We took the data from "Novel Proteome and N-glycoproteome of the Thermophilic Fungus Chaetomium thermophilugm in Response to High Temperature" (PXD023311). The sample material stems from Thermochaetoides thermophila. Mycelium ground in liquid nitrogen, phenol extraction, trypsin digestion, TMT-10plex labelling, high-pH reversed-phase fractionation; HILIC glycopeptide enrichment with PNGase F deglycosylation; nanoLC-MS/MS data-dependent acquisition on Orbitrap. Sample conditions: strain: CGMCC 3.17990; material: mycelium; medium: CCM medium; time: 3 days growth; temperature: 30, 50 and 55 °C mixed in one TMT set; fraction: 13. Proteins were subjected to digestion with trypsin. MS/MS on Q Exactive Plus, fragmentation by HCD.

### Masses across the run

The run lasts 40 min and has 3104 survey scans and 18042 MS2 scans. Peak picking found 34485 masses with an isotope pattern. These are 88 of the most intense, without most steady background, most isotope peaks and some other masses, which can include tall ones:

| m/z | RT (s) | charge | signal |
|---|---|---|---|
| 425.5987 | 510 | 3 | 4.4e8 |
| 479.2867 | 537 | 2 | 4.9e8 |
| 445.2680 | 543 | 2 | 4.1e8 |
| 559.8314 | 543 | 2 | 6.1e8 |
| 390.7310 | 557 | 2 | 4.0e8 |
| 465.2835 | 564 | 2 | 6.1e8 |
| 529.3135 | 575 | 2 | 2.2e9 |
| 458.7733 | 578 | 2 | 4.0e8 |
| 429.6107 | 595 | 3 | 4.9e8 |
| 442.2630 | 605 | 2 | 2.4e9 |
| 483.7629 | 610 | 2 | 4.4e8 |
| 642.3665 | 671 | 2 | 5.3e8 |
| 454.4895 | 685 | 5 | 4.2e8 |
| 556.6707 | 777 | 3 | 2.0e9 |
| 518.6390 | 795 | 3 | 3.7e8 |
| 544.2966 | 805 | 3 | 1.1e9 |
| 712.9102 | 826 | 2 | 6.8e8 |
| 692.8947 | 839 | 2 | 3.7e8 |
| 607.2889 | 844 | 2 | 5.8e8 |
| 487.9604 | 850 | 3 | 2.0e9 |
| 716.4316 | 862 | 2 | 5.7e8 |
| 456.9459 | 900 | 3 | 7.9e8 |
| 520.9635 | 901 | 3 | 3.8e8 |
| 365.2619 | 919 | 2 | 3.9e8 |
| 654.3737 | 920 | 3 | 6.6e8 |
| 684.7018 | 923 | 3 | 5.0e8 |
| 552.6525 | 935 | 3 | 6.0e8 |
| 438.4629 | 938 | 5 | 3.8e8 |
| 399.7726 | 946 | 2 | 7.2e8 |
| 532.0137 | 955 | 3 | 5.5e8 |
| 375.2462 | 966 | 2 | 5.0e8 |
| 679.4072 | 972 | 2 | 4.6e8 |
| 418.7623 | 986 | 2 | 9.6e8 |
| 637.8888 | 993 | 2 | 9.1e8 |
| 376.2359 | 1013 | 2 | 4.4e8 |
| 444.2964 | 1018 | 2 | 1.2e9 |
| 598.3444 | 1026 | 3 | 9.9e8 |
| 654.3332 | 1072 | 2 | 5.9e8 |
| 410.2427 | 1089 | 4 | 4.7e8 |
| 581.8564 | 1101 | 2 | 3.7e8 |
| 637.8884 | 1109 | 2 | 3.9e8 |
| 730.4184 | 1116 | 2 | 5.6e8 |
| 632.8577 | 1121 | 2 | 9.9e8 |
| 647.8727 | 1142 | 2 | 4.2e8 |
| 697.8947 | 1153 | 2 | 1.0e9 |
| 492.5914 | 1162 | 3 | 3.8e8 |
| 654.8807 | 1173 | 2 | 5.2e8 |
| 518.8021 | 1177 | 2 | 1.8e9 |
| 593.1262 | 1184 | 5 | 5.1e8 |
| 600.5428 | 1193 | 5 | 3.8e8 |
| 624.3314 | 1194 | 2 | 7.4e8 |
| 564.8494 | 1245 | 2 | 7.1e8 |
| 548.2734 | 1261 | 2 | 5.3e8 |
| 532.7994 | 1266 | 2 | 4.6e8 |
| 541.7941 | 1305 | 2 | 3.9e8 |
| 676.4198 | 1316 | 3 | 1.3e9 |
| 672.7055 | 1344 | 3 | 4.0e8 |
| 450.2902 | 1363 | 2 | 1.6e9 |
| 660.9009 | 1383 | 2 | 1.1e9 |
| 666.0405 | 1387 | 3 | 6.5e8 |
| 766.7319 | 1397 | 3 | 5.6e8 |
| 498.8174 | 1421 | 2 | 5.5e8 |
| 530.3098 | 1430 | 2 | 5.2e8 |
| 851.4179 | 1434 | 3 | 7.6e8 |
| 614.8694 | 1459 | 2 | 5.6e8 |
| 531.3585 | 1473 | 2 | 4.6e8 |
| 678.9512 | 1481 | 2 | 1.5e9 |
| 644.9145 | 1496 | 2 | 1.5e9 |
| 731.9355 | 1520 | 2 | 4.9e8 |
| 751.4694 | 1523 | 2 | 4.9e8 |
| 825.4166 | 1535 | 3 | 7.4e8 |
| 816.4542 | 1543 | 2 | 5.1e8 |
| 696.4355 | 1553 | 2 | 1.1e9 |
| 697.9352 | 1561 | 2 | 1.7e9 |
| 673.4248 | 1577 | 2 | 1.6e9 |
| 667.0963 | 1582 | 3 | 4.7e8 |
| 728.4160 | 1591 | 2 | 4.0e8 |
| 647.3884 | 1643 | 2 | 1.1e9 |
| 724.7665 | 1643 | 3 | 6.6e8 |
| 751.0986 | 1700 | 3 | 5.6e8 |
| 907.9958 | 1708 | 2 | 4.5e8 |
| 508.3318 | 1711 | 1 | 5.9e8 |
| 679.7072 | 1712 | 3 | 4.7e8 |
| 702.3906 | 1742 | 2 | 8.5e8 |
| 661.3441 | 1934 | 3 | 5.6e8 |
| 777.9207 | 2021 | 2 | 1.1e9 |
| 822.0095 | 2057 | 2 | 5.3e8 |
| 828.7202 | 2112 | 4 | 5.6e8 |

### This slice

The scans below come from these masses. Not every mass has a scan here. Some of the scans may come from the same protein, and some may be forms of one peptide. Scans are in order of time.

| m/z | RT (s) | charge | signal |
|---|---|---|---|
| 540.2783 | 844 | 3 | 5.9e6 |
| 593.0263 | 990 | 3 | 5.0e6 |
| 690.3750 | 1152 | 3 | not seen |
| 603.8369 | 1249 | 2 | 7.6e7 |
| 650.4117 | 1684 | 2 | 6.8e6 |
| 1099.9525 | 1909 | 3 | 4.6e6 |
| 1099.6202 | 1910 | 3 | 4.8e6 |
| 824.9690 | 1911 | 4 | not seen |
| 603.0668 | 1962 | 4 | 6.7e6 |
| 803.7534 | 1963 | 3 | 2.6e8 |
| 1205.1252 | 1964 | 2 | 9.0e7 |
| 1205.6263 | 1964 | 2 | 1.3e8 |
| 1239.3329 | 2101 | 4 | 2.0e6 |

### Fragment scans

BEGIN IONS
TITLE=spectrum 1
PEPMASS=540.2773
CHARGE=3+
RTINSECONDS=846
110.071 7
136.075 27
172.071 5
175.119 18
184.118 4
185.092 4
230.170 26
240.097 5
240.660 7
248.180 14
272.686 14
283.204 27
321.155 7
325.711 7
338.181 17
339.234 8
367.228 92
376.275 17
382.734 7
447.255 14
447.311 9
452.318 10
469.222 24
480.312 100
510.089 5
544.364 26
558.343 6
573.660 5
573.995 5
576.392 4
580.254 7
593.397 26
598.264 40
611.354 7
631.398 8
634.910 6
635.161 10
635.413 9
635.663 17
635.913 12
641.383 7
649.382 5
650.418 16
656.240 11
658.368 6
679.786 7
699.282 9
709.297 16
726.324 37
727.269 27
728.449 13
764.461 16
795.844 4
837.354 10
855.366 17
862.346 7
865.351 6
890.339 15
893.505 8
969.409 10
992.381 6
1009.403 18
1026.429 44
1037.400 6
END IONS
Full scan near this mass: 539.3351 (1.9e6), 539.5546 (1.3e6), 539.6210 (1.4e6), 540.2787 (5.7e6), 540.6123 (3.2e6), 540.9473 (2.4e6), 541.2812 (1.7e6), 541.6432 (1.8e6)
Likeliest peptide: [TMT6plex]-HLIGNEQEMYR
Confidence: 99%
Annotation:
110.071: H immonium
136.075: Y immonium
172.071: internal GN
175.119: y(1)
184.118: b(1) 2+
230.170: whole tag
240.660: b(2) 2+
321.155: y(2)-NH3
325.711: b(4) 2+
338.181: y(2)
339.234: a(1)
367.228: b(1)
382.734: b(5) 2+
447.255: b(6) 2+
452.318: a(2)
469.222: y(3)
480.312: b(2)
580.254: y(4)-H2O
593.397: b(3)
598.264: y(4)
650.418: b(4)
709.297: y(5)-NH3
726.324: y(5)
764.461: b(5)
837.354: y(6)-H2O
855.366: y(6)
893.505: b(6)
969.409: y(7)
1009.403: y(8)-NH3
1026.429: y(8)

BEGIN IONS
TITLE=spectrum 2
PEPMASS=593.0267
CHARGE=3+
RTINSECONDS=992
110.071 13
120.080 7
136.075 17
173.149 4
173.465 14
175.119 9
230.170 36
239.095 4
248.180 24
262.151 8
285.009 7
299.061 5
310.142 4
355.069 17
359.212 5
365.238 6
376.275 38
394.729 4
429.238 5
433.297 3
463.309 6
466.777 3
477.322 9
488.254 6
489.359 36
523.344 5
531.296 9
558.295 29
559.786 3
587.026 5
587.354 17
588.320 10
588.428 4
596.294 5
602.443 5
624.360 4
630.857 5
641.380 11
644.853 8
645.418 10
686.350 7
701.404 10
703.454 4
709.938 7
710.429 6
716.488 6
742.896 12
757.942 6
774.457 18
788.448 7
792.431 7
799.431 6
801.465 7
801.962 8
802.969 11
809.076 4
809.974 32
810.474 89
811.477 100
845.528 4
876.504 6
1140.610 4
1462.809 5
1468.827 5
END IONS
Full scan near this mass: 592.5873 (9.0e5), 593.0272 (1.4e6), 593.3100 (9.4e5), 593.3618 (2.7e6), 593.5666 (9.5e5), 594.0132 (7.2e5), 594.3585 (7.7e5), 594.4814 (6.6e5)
Likeliest peptide: [TMT6plex]-EESK[TMT6plex]ENLLK[TMT6plex]
Confidence: 99%
Annotation:
230.170: whole tag
359.212: b(1)
376.275: y(1)
466.777: b(4) 2+
488.254: b(2)
489.359: y(2)
531.296: b(5) 2+
587.026: prec-H2O 3+
587.354: prec-NH3 3+
588.320: b(6) 2+
602.443: y(3)
644.853: b(7) 2+
645.418: y(7) 2+
701.404: b(8) 2+
709.938: y(8) 2+
716.488: y(4)
845.528: y(5)

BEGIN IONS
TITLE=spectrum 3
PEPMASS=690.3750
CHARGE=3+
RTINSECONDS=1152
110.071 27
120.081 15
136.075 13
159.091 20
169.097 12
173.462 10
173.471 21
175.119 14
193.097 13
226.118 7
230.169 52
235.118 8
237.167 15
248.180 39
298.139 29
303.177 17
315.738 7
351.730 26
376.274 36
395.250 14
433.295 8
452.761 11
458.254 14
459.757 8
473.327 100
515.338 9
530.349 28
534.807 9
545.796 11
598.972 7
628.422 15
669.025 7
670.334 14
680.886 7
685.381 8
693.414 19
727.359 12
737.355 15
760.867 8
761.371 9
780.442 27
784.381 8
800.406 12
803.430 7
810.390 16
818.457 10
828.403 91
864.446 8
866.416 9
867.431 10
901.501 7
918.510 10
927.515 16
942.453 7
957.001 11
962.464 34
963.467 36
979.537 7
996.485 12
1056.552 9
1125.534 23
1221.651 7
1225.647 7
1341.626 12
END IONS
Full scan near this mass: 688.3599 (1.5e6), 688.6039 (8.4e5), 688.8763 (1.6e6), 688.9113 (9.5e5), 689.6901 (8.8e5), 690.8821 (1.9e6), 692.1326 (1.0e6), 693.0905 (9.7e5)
Likeliest peptide: [TMT6plex]-LHLEAADADDAWK[TMT6plex]R
Confidence: 30%
Next best: something unlisted 70%
Annotation:
110.071: H immonium
159.091: W immonium
175.119: y(1)
230.169: whole tag
395.250: y(4) 2+
452.761: y(5) 2+
545.796: y(7) 2+
979.537: b(7)

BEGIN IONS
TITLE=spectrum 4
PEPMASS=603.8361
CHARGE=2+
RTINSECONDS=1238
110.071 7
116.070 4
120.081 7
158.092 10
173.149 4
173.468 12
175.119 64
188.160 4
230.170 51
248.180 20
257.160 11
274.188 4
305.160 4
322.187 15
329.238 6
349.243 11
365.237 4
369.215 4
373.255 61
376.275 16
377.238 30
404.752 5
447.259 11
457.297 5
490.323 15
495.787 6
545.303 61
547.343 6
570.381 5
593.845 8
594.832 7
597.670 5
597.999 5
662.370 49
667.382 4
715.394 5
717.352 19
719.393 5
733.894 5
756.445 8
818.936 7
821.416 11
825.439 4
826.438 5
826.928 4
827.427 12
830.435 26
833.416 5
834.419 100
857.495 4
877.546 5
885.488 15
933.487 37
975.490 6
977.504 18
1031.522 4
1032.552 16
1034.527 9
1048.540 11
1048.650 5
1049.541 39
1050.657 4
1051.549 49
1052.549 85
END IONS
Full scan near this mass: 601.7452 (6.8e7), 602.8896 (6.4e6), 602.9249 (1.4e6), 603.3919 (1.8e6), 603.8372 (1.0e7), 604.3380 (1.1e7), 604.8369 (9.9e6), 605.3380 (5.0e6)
Likeliest peptide: [TMT6plex]-GVALGEEFR
Confidence: 98%
Annotation:
120.081: F immonium
158.092: y(1)-NH3
175.119: y(1)
230.170: whole tag
305.160: y(2)-NH3
322.187: y(2)
457.297: b(3)
570.381: b(4)
594.832: prec-H2O 2+
756.445: b(6)
821.416: y(7)
857.495: a(7)
885.488: b(7)
1032.552: b(8)

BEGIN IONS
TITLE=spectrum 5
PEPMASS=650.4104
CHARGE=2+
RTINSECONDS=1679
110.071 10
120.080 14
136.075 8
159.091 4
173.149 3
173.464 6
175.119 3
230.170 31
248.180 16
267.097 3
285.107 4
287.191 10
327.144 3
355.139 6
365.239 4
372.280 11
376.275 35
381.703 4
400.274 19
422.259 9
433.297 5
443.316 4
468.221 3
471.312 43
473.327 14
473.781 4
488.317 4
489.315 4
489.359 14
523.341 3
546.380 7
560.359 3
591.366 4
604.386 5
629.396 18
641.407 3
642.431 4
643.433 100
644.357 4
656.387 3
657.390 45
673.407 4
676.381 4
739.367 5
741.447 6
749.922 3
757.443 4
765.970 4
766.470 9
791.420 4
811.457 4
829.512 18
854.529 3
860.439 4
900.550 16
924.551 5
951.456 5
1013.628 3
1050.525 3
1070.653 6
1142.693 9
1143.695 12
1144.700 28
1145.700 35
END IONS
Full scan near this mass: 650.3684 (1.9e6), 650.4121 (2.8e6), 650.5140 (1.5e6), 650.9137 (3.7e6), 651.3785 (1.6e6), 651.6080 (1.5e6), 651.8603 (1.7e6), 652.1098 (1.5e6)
Likeliest peptide: [TMT6plex]-GIAWPGLK[TMT6plex]
Confidence: 99%
Annotation:
159.091: W immonium
230.170: whole tag
287.191: b(1)
372.280: a(2)
376.275: y(1)
400.274: b(2)
443.316: a(3)
471.312: b(3)
489.359: y(2)
546.380: y(3)
629.396: a(4)
641.407: prec-H2O 2+
643.433: y(4)
657.390: b(4)
811.457: b(6)
829.512: y(5)
900.550: y(6)
924.551: b(7)
1013.628: y(7)

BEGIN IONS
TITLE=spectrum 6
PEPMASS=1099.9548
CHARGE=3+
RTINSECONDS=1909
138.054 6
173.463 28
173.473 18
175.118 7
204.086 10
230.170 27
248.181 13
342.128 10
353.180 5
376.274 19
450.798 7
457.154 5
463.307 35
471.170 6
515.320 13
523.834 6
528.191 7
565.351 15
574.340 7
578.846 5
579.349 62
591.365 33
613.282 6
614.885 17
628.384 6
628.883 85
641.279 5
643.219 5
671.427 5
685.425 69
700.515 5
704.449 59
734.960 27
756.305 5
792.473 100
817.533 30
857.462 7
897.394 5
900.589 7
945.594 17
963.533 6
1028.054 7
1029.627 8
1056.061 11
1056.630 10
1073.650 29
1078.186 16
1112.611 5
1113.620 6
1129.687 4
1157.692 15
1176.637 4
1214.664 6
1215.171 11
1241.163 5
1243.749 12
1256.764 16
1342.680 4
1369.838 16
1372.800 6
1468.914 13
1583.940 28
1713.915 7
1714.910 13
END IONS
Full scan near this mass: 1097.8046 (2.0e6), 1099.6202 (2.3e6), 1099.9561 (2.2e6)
Likeliest peptide: [TMT6plex]-LK[TMT6plex]AEEQVLVDPEDEGIQQILQSK[TMT6plex] at M+1
Confidence: 99%
Annotation:
230.170: whole tag
342.128: internal DPE
376.274: y(1)
450.798: b(4) 2+
457.154: internal DPED
463.307: y(2)
471.170: internal PEDE
515.320: b(5) 2+
528.191: internal PEDEG
574.340: y(3)-NH3
579.349: b(6) 2+
591.365: y(3)
628.883: b(7) 2+
641.279: internal PEDEGI
685.425: b(8) 2+
700.515: b(2)
704.449: y(4)
734.960: b(9) 2+
792.473: b(10) 2+
817.533: y(5)
857.462: y(13) 2+
900.589: b(4)
945.594: y(6)
1029.627: b(5)
1056.061: b(15) 2+
1056.630: y(7)-NH3
1073.650: y(7)
1112.611: b(16) 2+
1157.692: b(6)
1176.637: b(17) 2+
1243.749: y(9)
1256.764: b(7)
1369.838: b(8)
1372.800: y(10)
1468.914: b(9)
1583.940: b(10)
1713.915: y(13)
1714.910: y(13) isotope

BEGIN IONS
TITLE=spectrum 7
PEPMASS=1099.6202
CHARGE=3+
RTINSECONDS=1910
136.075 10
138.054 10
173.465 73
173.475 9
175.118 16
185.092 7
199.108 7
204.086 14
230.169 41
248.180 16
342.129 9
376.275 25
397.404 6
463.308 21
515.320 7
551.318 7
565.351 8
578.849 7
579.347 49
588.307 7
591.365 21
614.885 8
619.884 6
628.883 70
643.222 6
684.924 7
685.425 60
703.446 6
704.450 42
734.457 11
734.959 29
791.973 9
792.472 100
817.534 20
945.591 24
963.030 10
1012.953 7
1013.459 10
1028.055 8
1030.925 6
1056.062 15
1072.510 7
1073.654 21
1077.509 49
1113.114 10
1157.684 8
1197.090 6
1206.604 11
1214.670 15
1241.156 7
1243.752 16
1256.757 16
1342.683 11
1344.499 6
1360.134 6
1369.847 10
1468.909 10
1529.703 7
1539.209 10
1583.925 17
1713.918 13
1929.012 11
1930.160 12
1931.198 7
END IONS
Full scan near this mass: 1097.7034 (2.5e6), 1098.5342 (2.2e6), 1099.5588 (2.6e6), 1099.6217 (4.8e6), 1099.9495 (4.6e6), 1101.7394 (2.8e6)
Likeliest peptide: [TMT6plex]-LK[TMT6plex]AEEQVLVDPEDEGIQQILQSK[TMT6plex]
Confidence: 99%
Annotation:
230.169: whole tag
342.129: internal DPE
376.275: y(1)
463.308: y(2)
515.320: b(5) 2+
579.347: b(6) 2+
591.365: y(3)
619.884: b(7)-H2O 2+
628.883: b(7) 2+
685.425: b(8) 2+
704.450: y(4)
734.959: b(9) 2+
792.472: b(10) 2+
817.534: y(5)
945.591: y(6)
963.030: b(13) 2+
1056.062: b(15) 2+
1073.654: y(7)
1157.684: b(6)
1243.752: y(9)
1256.757: b(7)
1369.847: b(8)
1468.909: b(9)
1583.925: b(10)
1713.918: y(13)

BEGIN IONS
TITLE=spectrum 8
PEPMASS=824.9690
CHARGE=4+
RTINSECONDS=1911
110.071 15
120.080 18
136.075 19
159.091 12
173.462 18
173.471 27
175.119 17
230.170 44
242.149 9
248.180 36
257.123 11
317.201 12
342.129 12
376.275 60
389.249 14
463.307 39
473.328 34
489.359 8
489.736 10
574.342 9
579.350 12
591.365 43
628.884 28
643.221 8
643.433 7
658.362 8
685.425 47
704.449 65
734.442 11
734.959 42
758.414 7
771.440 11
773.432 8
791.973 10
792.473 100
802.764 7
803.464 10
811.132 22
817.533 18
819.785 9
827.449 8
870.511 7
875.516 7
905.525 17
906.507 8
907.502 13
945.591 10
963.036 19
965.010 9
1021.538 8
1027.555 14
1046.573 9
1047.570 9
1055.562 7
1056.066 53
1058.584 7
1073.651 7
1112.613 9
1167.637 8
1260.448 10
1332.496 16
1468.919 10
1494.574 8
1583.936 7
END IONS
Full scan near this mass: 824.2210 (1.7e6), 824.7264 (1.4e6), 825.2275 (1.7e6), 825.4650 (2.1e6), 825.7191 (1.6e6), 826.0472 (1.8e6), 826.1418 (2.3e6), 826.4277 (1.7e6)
Same neutral mass as scan 7, in a different charge state and at about the same time. Recurring here: scan 7's b(15) 2+, y(1), y(2), y(3), y(4), y(5), y(6) and y(7).
Likeliest peptide: [TMT6plex]-LK[TMT6plex]AEEQVLVDPEDEGIQQILQSK[TMT6plex]
Confidence: 99%
Annotation:
230.170: whole tag
242.149: internal IQ
257.123: internal QQ
342.129: internal DPE
376.275: y(1)
463.307: y(2)
574.342: y(3)-NH3
579.350: b(6) 2+
591.365: y(3)
628.884: b(7) 2+
685.425: b(8) 2+
704.449: y(4)
734.959: b(9) 2+
792.473: b(10) 2+
817.533: y(5)
905.525: b(12) 2+
945.591: y(6)
963.036: b(13) 2+
1027.555: b(14) 2+
1056.066: b(15) 2+
1073.651: y(7)
1112.613: b(16) 2+
1167.637: b(17)-H2O 2+
1468.919: b(9)
1583.936: b(10)

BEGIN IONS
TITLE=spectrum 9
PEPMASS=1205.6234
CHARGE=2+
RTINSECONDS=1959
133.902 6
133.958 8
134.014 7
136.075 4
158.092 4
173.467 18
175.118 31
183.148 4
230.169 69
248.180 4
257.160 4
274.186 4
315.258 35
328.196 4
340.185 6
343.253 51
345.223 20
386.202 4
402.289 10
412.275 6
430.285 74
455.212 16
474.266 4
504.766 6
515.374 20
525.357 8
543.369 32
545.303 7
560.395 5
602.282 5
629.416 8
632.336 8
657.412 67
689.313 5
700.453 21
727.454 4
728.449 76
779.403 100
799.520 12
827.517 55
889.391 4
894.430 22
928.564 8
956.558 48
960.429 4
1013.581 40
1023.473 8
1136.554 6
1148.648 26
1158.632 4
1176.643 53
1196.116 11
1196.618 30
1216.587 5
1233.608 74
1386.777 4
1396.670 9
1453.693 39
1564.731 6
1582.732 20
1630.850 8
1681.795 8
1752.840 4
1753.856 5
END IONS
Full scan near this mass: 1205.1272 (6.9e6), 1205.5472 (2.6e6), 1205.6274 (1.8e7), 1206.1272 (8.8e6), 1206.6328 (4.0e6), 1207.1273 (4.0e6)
Likeliest peptide: [TMT6plex]-LSINAVEGYPLEDFSAEAVR at M+1
Confidence: 99%
Annotation:
136.075: Y immonium
158.092: y(1)-NH3
175.118: y(1)
230.169: whole tag
257.160: y(2)-NH3
274.186: y(2)
315.258: a(1)
328.196: y(3)-NH3
340.185: internal PLE
343.253: b(1)
345.223: y(3)
386.202: internal SINA
402.289: a(2)
412.275: b(2)-H2O
430.285: b(2)
455.212: internal PLED
474.266: y(4)
515.374: a(3)
525.357: b(3)-H2O
543.369: b(3)
545.303: y(5)
602.282: internal PLEDF
629.416: a(4)
632.336: y(6)
657.412: b(4)
689.313: internal PLEDFS
700.453: a(5)
728.449: b(5)
779.403: y(7)
799.520: a(6)
827.517: b(6)
894.430: y(8)
928.564: a(7)
956.558: b(7)
1013.581: b(8)
1023.473: y(9)
1136.554: y(10)
1148.648: a(9)
1158.632: b(9)-H2O
1176.643: b(9)
1196.116: prec-H2O 2+
1196.618: prec-NH3 2+
1216.587: y(11)-NH3
1233.608: y(11)
1386.777: b(11)
1396.670: y(12)
1453.693: y(13)
1564.731: y(14)-H2O
1582.732: y(14)
1630.850: b(13)
1681.795: y(15)
1752.840: y(16)
1753.856: y(16) isotope

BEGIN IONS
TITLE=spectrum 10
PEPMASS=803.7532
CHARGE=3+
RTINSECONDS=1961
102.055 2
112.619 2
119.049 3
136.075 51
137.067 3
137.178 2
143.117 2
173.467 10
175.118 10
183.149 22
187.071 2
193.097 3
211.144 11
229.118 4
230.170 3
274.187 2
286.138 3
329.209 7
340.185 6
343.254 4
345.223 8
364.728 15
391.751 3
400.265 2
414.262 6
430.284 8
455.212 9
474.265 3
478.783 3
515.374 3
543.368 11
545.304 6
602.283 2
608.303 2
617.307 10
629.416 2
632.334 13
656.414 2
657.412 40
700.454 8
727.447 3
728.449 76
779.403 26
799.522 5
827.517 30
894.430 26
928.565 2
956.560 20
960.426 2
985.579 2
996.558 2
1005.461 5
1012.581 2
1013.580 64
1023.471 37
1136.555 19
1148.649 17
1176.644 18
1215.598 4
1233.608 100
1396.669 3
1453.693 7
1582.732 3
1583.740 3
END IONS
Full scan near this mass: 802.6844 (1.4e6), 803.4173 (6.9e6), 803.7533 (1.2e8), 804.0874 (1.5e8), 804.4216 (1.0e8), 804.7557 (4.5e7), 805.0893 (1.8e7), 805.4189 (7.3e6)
Likeliest peptide: [TMT6plex]-LSINAVEGYPLEDFSAEAVR
Confidence: 99%
Annotation:
102.055: E immonium
136.075: Y immonium
175.118: y(1)
183.149: internal PL-CO
187.071: internal EG
211.144: internal PL
229.118: internal VE
230.170: whole tag
274.187: y(2)
286.138: internal VEG
340.185: internal PLE
343.254: b(1)
345.223: y(3)
430.284: b(2)
455.212: internal PLED
474.265: y(4)
515.374: a(3)
543.368: b(3)
545.304: y(5)
602.283: internal PLEDF
608.303: y(11)-H2O 2+
617.307: y(11) 2+
629.416: a(4)
632.334: y(6)
657.412: b(4)
700.454: a(5)
728.449: b(5)
779.403: y(7)
799.522: a(6)
827.517: b(6)
894.430: y(8)
928.565: a(7)
956.560: b(7)
985.579: a(8)
996.558: b(8)-NH3
1005.461: y(9)-H2O
1013.580: b(8)
1023.471: y(9)
1136.555: y(10)
1148.649: a(9)
1176.644: b(9)
1215.598: y(11)-H2O
1233.608: y(11)
1396.669: y(12)
1453.693: y(13)
1582.732: y(14)
1583.740: y(14) isotope

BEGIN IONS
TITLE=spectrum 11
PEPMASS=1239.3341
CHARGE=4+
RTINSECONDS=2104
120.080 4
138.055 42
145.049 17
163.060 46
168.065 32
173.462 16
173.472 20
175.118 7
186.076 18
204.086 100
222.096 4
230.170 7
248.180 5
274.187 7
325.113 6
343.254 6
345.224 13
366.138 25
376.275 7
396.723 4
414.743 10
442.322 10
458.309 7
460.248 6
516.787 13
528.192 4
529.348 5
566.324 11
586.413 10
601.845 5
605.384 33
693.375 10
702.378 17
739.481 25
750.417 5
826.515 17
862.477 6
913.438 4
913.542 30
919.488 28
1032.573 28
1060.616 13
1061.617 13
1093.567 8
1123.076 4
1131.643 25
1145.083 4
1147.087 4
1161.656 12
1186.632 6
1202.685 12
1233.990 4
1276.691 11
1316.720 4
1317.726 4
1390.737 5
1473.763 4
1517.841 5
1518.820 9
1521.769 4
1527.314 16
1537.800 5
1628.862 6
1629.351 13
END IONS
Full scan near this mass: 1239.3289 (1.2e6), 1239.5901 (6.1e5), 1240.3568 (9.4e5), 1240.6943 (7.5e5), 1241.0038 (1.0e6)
Likeliest peptide: [TMT6plex]-IVYPC[Carbamidomethyl]GLVANSIFNDTFSSPLALAVR with an N-glycan of about 1899 Da, composition not settled, taking the precursor as the M+2 isotope peak
Confidence: 90%
Annotation:
120.080: F immonium
138.055: HexNAc fragment oxonium
168.065: HexNAc-2H2O oxonium
175.118: y(1)
186.076: HexNAc-H2O oxonium
204.086: HexNAc oxonium
230.170: whole tag
274.187: y(2)
343.254: b(1)
345.224: y(3)
366.138: HexHexNAc oxonium
442.322: b(2)
458.309: y(4)
528.192: Hex2HexNAc oxonium
529.348: y(5)
605.384: b(3)
739.481: y(7)
826.515: y(8)
862.477: b(5)
913.542: y(9)
919.488: b(6)
1032.573: b(7)
1060.616: y(10)
1061.617: y(10) isotope
1131.643: b(8)
1161.656: y(11)
1202.685: b(9)
1276.691: y(12)
1316.720: b(10)
1317.726: b(10) isotope
1390.737: y(13)
1527.314: Y0 2+
1537.800: y(14)
1628.862: Y1 2+
1629.351: Y1 2+ isotope

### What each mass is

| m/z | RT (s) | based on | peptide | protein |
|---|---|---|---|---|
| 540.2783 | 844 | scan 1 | [TMT6plex]-HLIGNEQEMYR | beta-glucosidase (G0SG87) |
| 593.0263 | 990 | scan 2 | [TMT6plex]-EESK[TMT6plex]ENLLK[TMT6plex] | NUP159 |
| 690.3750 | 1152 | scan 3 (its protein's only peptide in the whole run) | [TMT6plex]-LHLEAADADDAWK[TMT6plex]R (only a guess) | Vps41 beta-propeller domain-containing protein (G0S390), if the peptide is right (rests on one peptide) |
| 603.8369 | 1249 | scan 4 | [TMT6plex]-GVALGEEFR | beta-glucosidase (G0SG87) |
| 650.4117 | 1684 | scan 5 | [TMT6plex]-GIAWPGLK[TMT6plex] | CDC50 |
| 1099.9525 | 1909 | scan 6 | [TMT6plex]-LK[TMT6plex]AEEQVLVDPEDEGIQQILQSK[TMT6plex] at M+1 | NUP159 |
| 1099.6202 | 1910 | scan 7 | [TMT6plex]-LK[TMT6plex]AEEQVLVDPEDEGIQQILQSK[TMT6plex] | NUP159 |
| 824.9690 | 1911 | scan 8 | [TMT6plex]-LK[TMT6plex]AEEQVLVDPEDEGIQQILQSK[TMT6plex] | NUP159 |
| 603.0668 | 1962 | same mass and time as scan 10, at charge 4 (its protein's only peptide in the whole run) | [TMT6plex]-LSINAVEGYPLEDFSAEAVR | ATP synthase subunit delta, mitochondrial (G0S5B0) (rests on one peptide) |
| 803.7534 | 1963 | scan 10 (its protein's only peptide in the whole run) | [TMT6plex]-LSINAVEGYPLEDFSAEAVR | ATP synthase subunit delta, mitochondrial (G0S5B0) (rests on one peptide) |
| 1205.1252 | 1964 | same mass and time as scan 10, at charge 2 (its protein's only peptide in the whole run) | [TMT6plex]-LSINAVEGYPLEDFSAEAVR | ATP synthase subunit delta, mitochondrial (G0S5B0) (rests on one peptide) |
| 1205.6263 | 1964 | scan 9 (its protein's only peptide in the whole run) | [TMT6plex]-LSINAVEGYPLEDFSAEAVR at M+1 | ATP synthase subunit delta, mitochondrial (G0S5B0) (rests on one peptide) |
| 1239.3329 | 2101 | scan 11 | [TMT6plex]-IVYPC[Carbamidomethyl]GLVANSIFNDTFSSPLALAVR with an N-glycan of about 1899 Da, composition not settled, taking the precursor as the M+2 isotope peak | CDC50 |

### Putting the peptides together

- Scans 1 and 4: 2 peptides of beta-glucosidase (CTHT_0065450, G0SG87, Chaetomium thermophilum). These scans cover residues 104-112 and 169-179 of its 847 residues.
- Scans 2, 6, 7 and 8: 2 peptides of Nucleoporin NUP159 (NUP159, G0SBS8, Chaetomium thermophilum). These scans cover residues 788-796 and 1100-1122 of its 1481 residues.
- Scans 5 and 11: 2 peptides of Phospholipid-transporting ATPase accessory subunit CDC50 (CDC50, G0SDN0, Chaetomium thermophilum). These scans cover residues 206-231 and 246-253 of its 407 residues.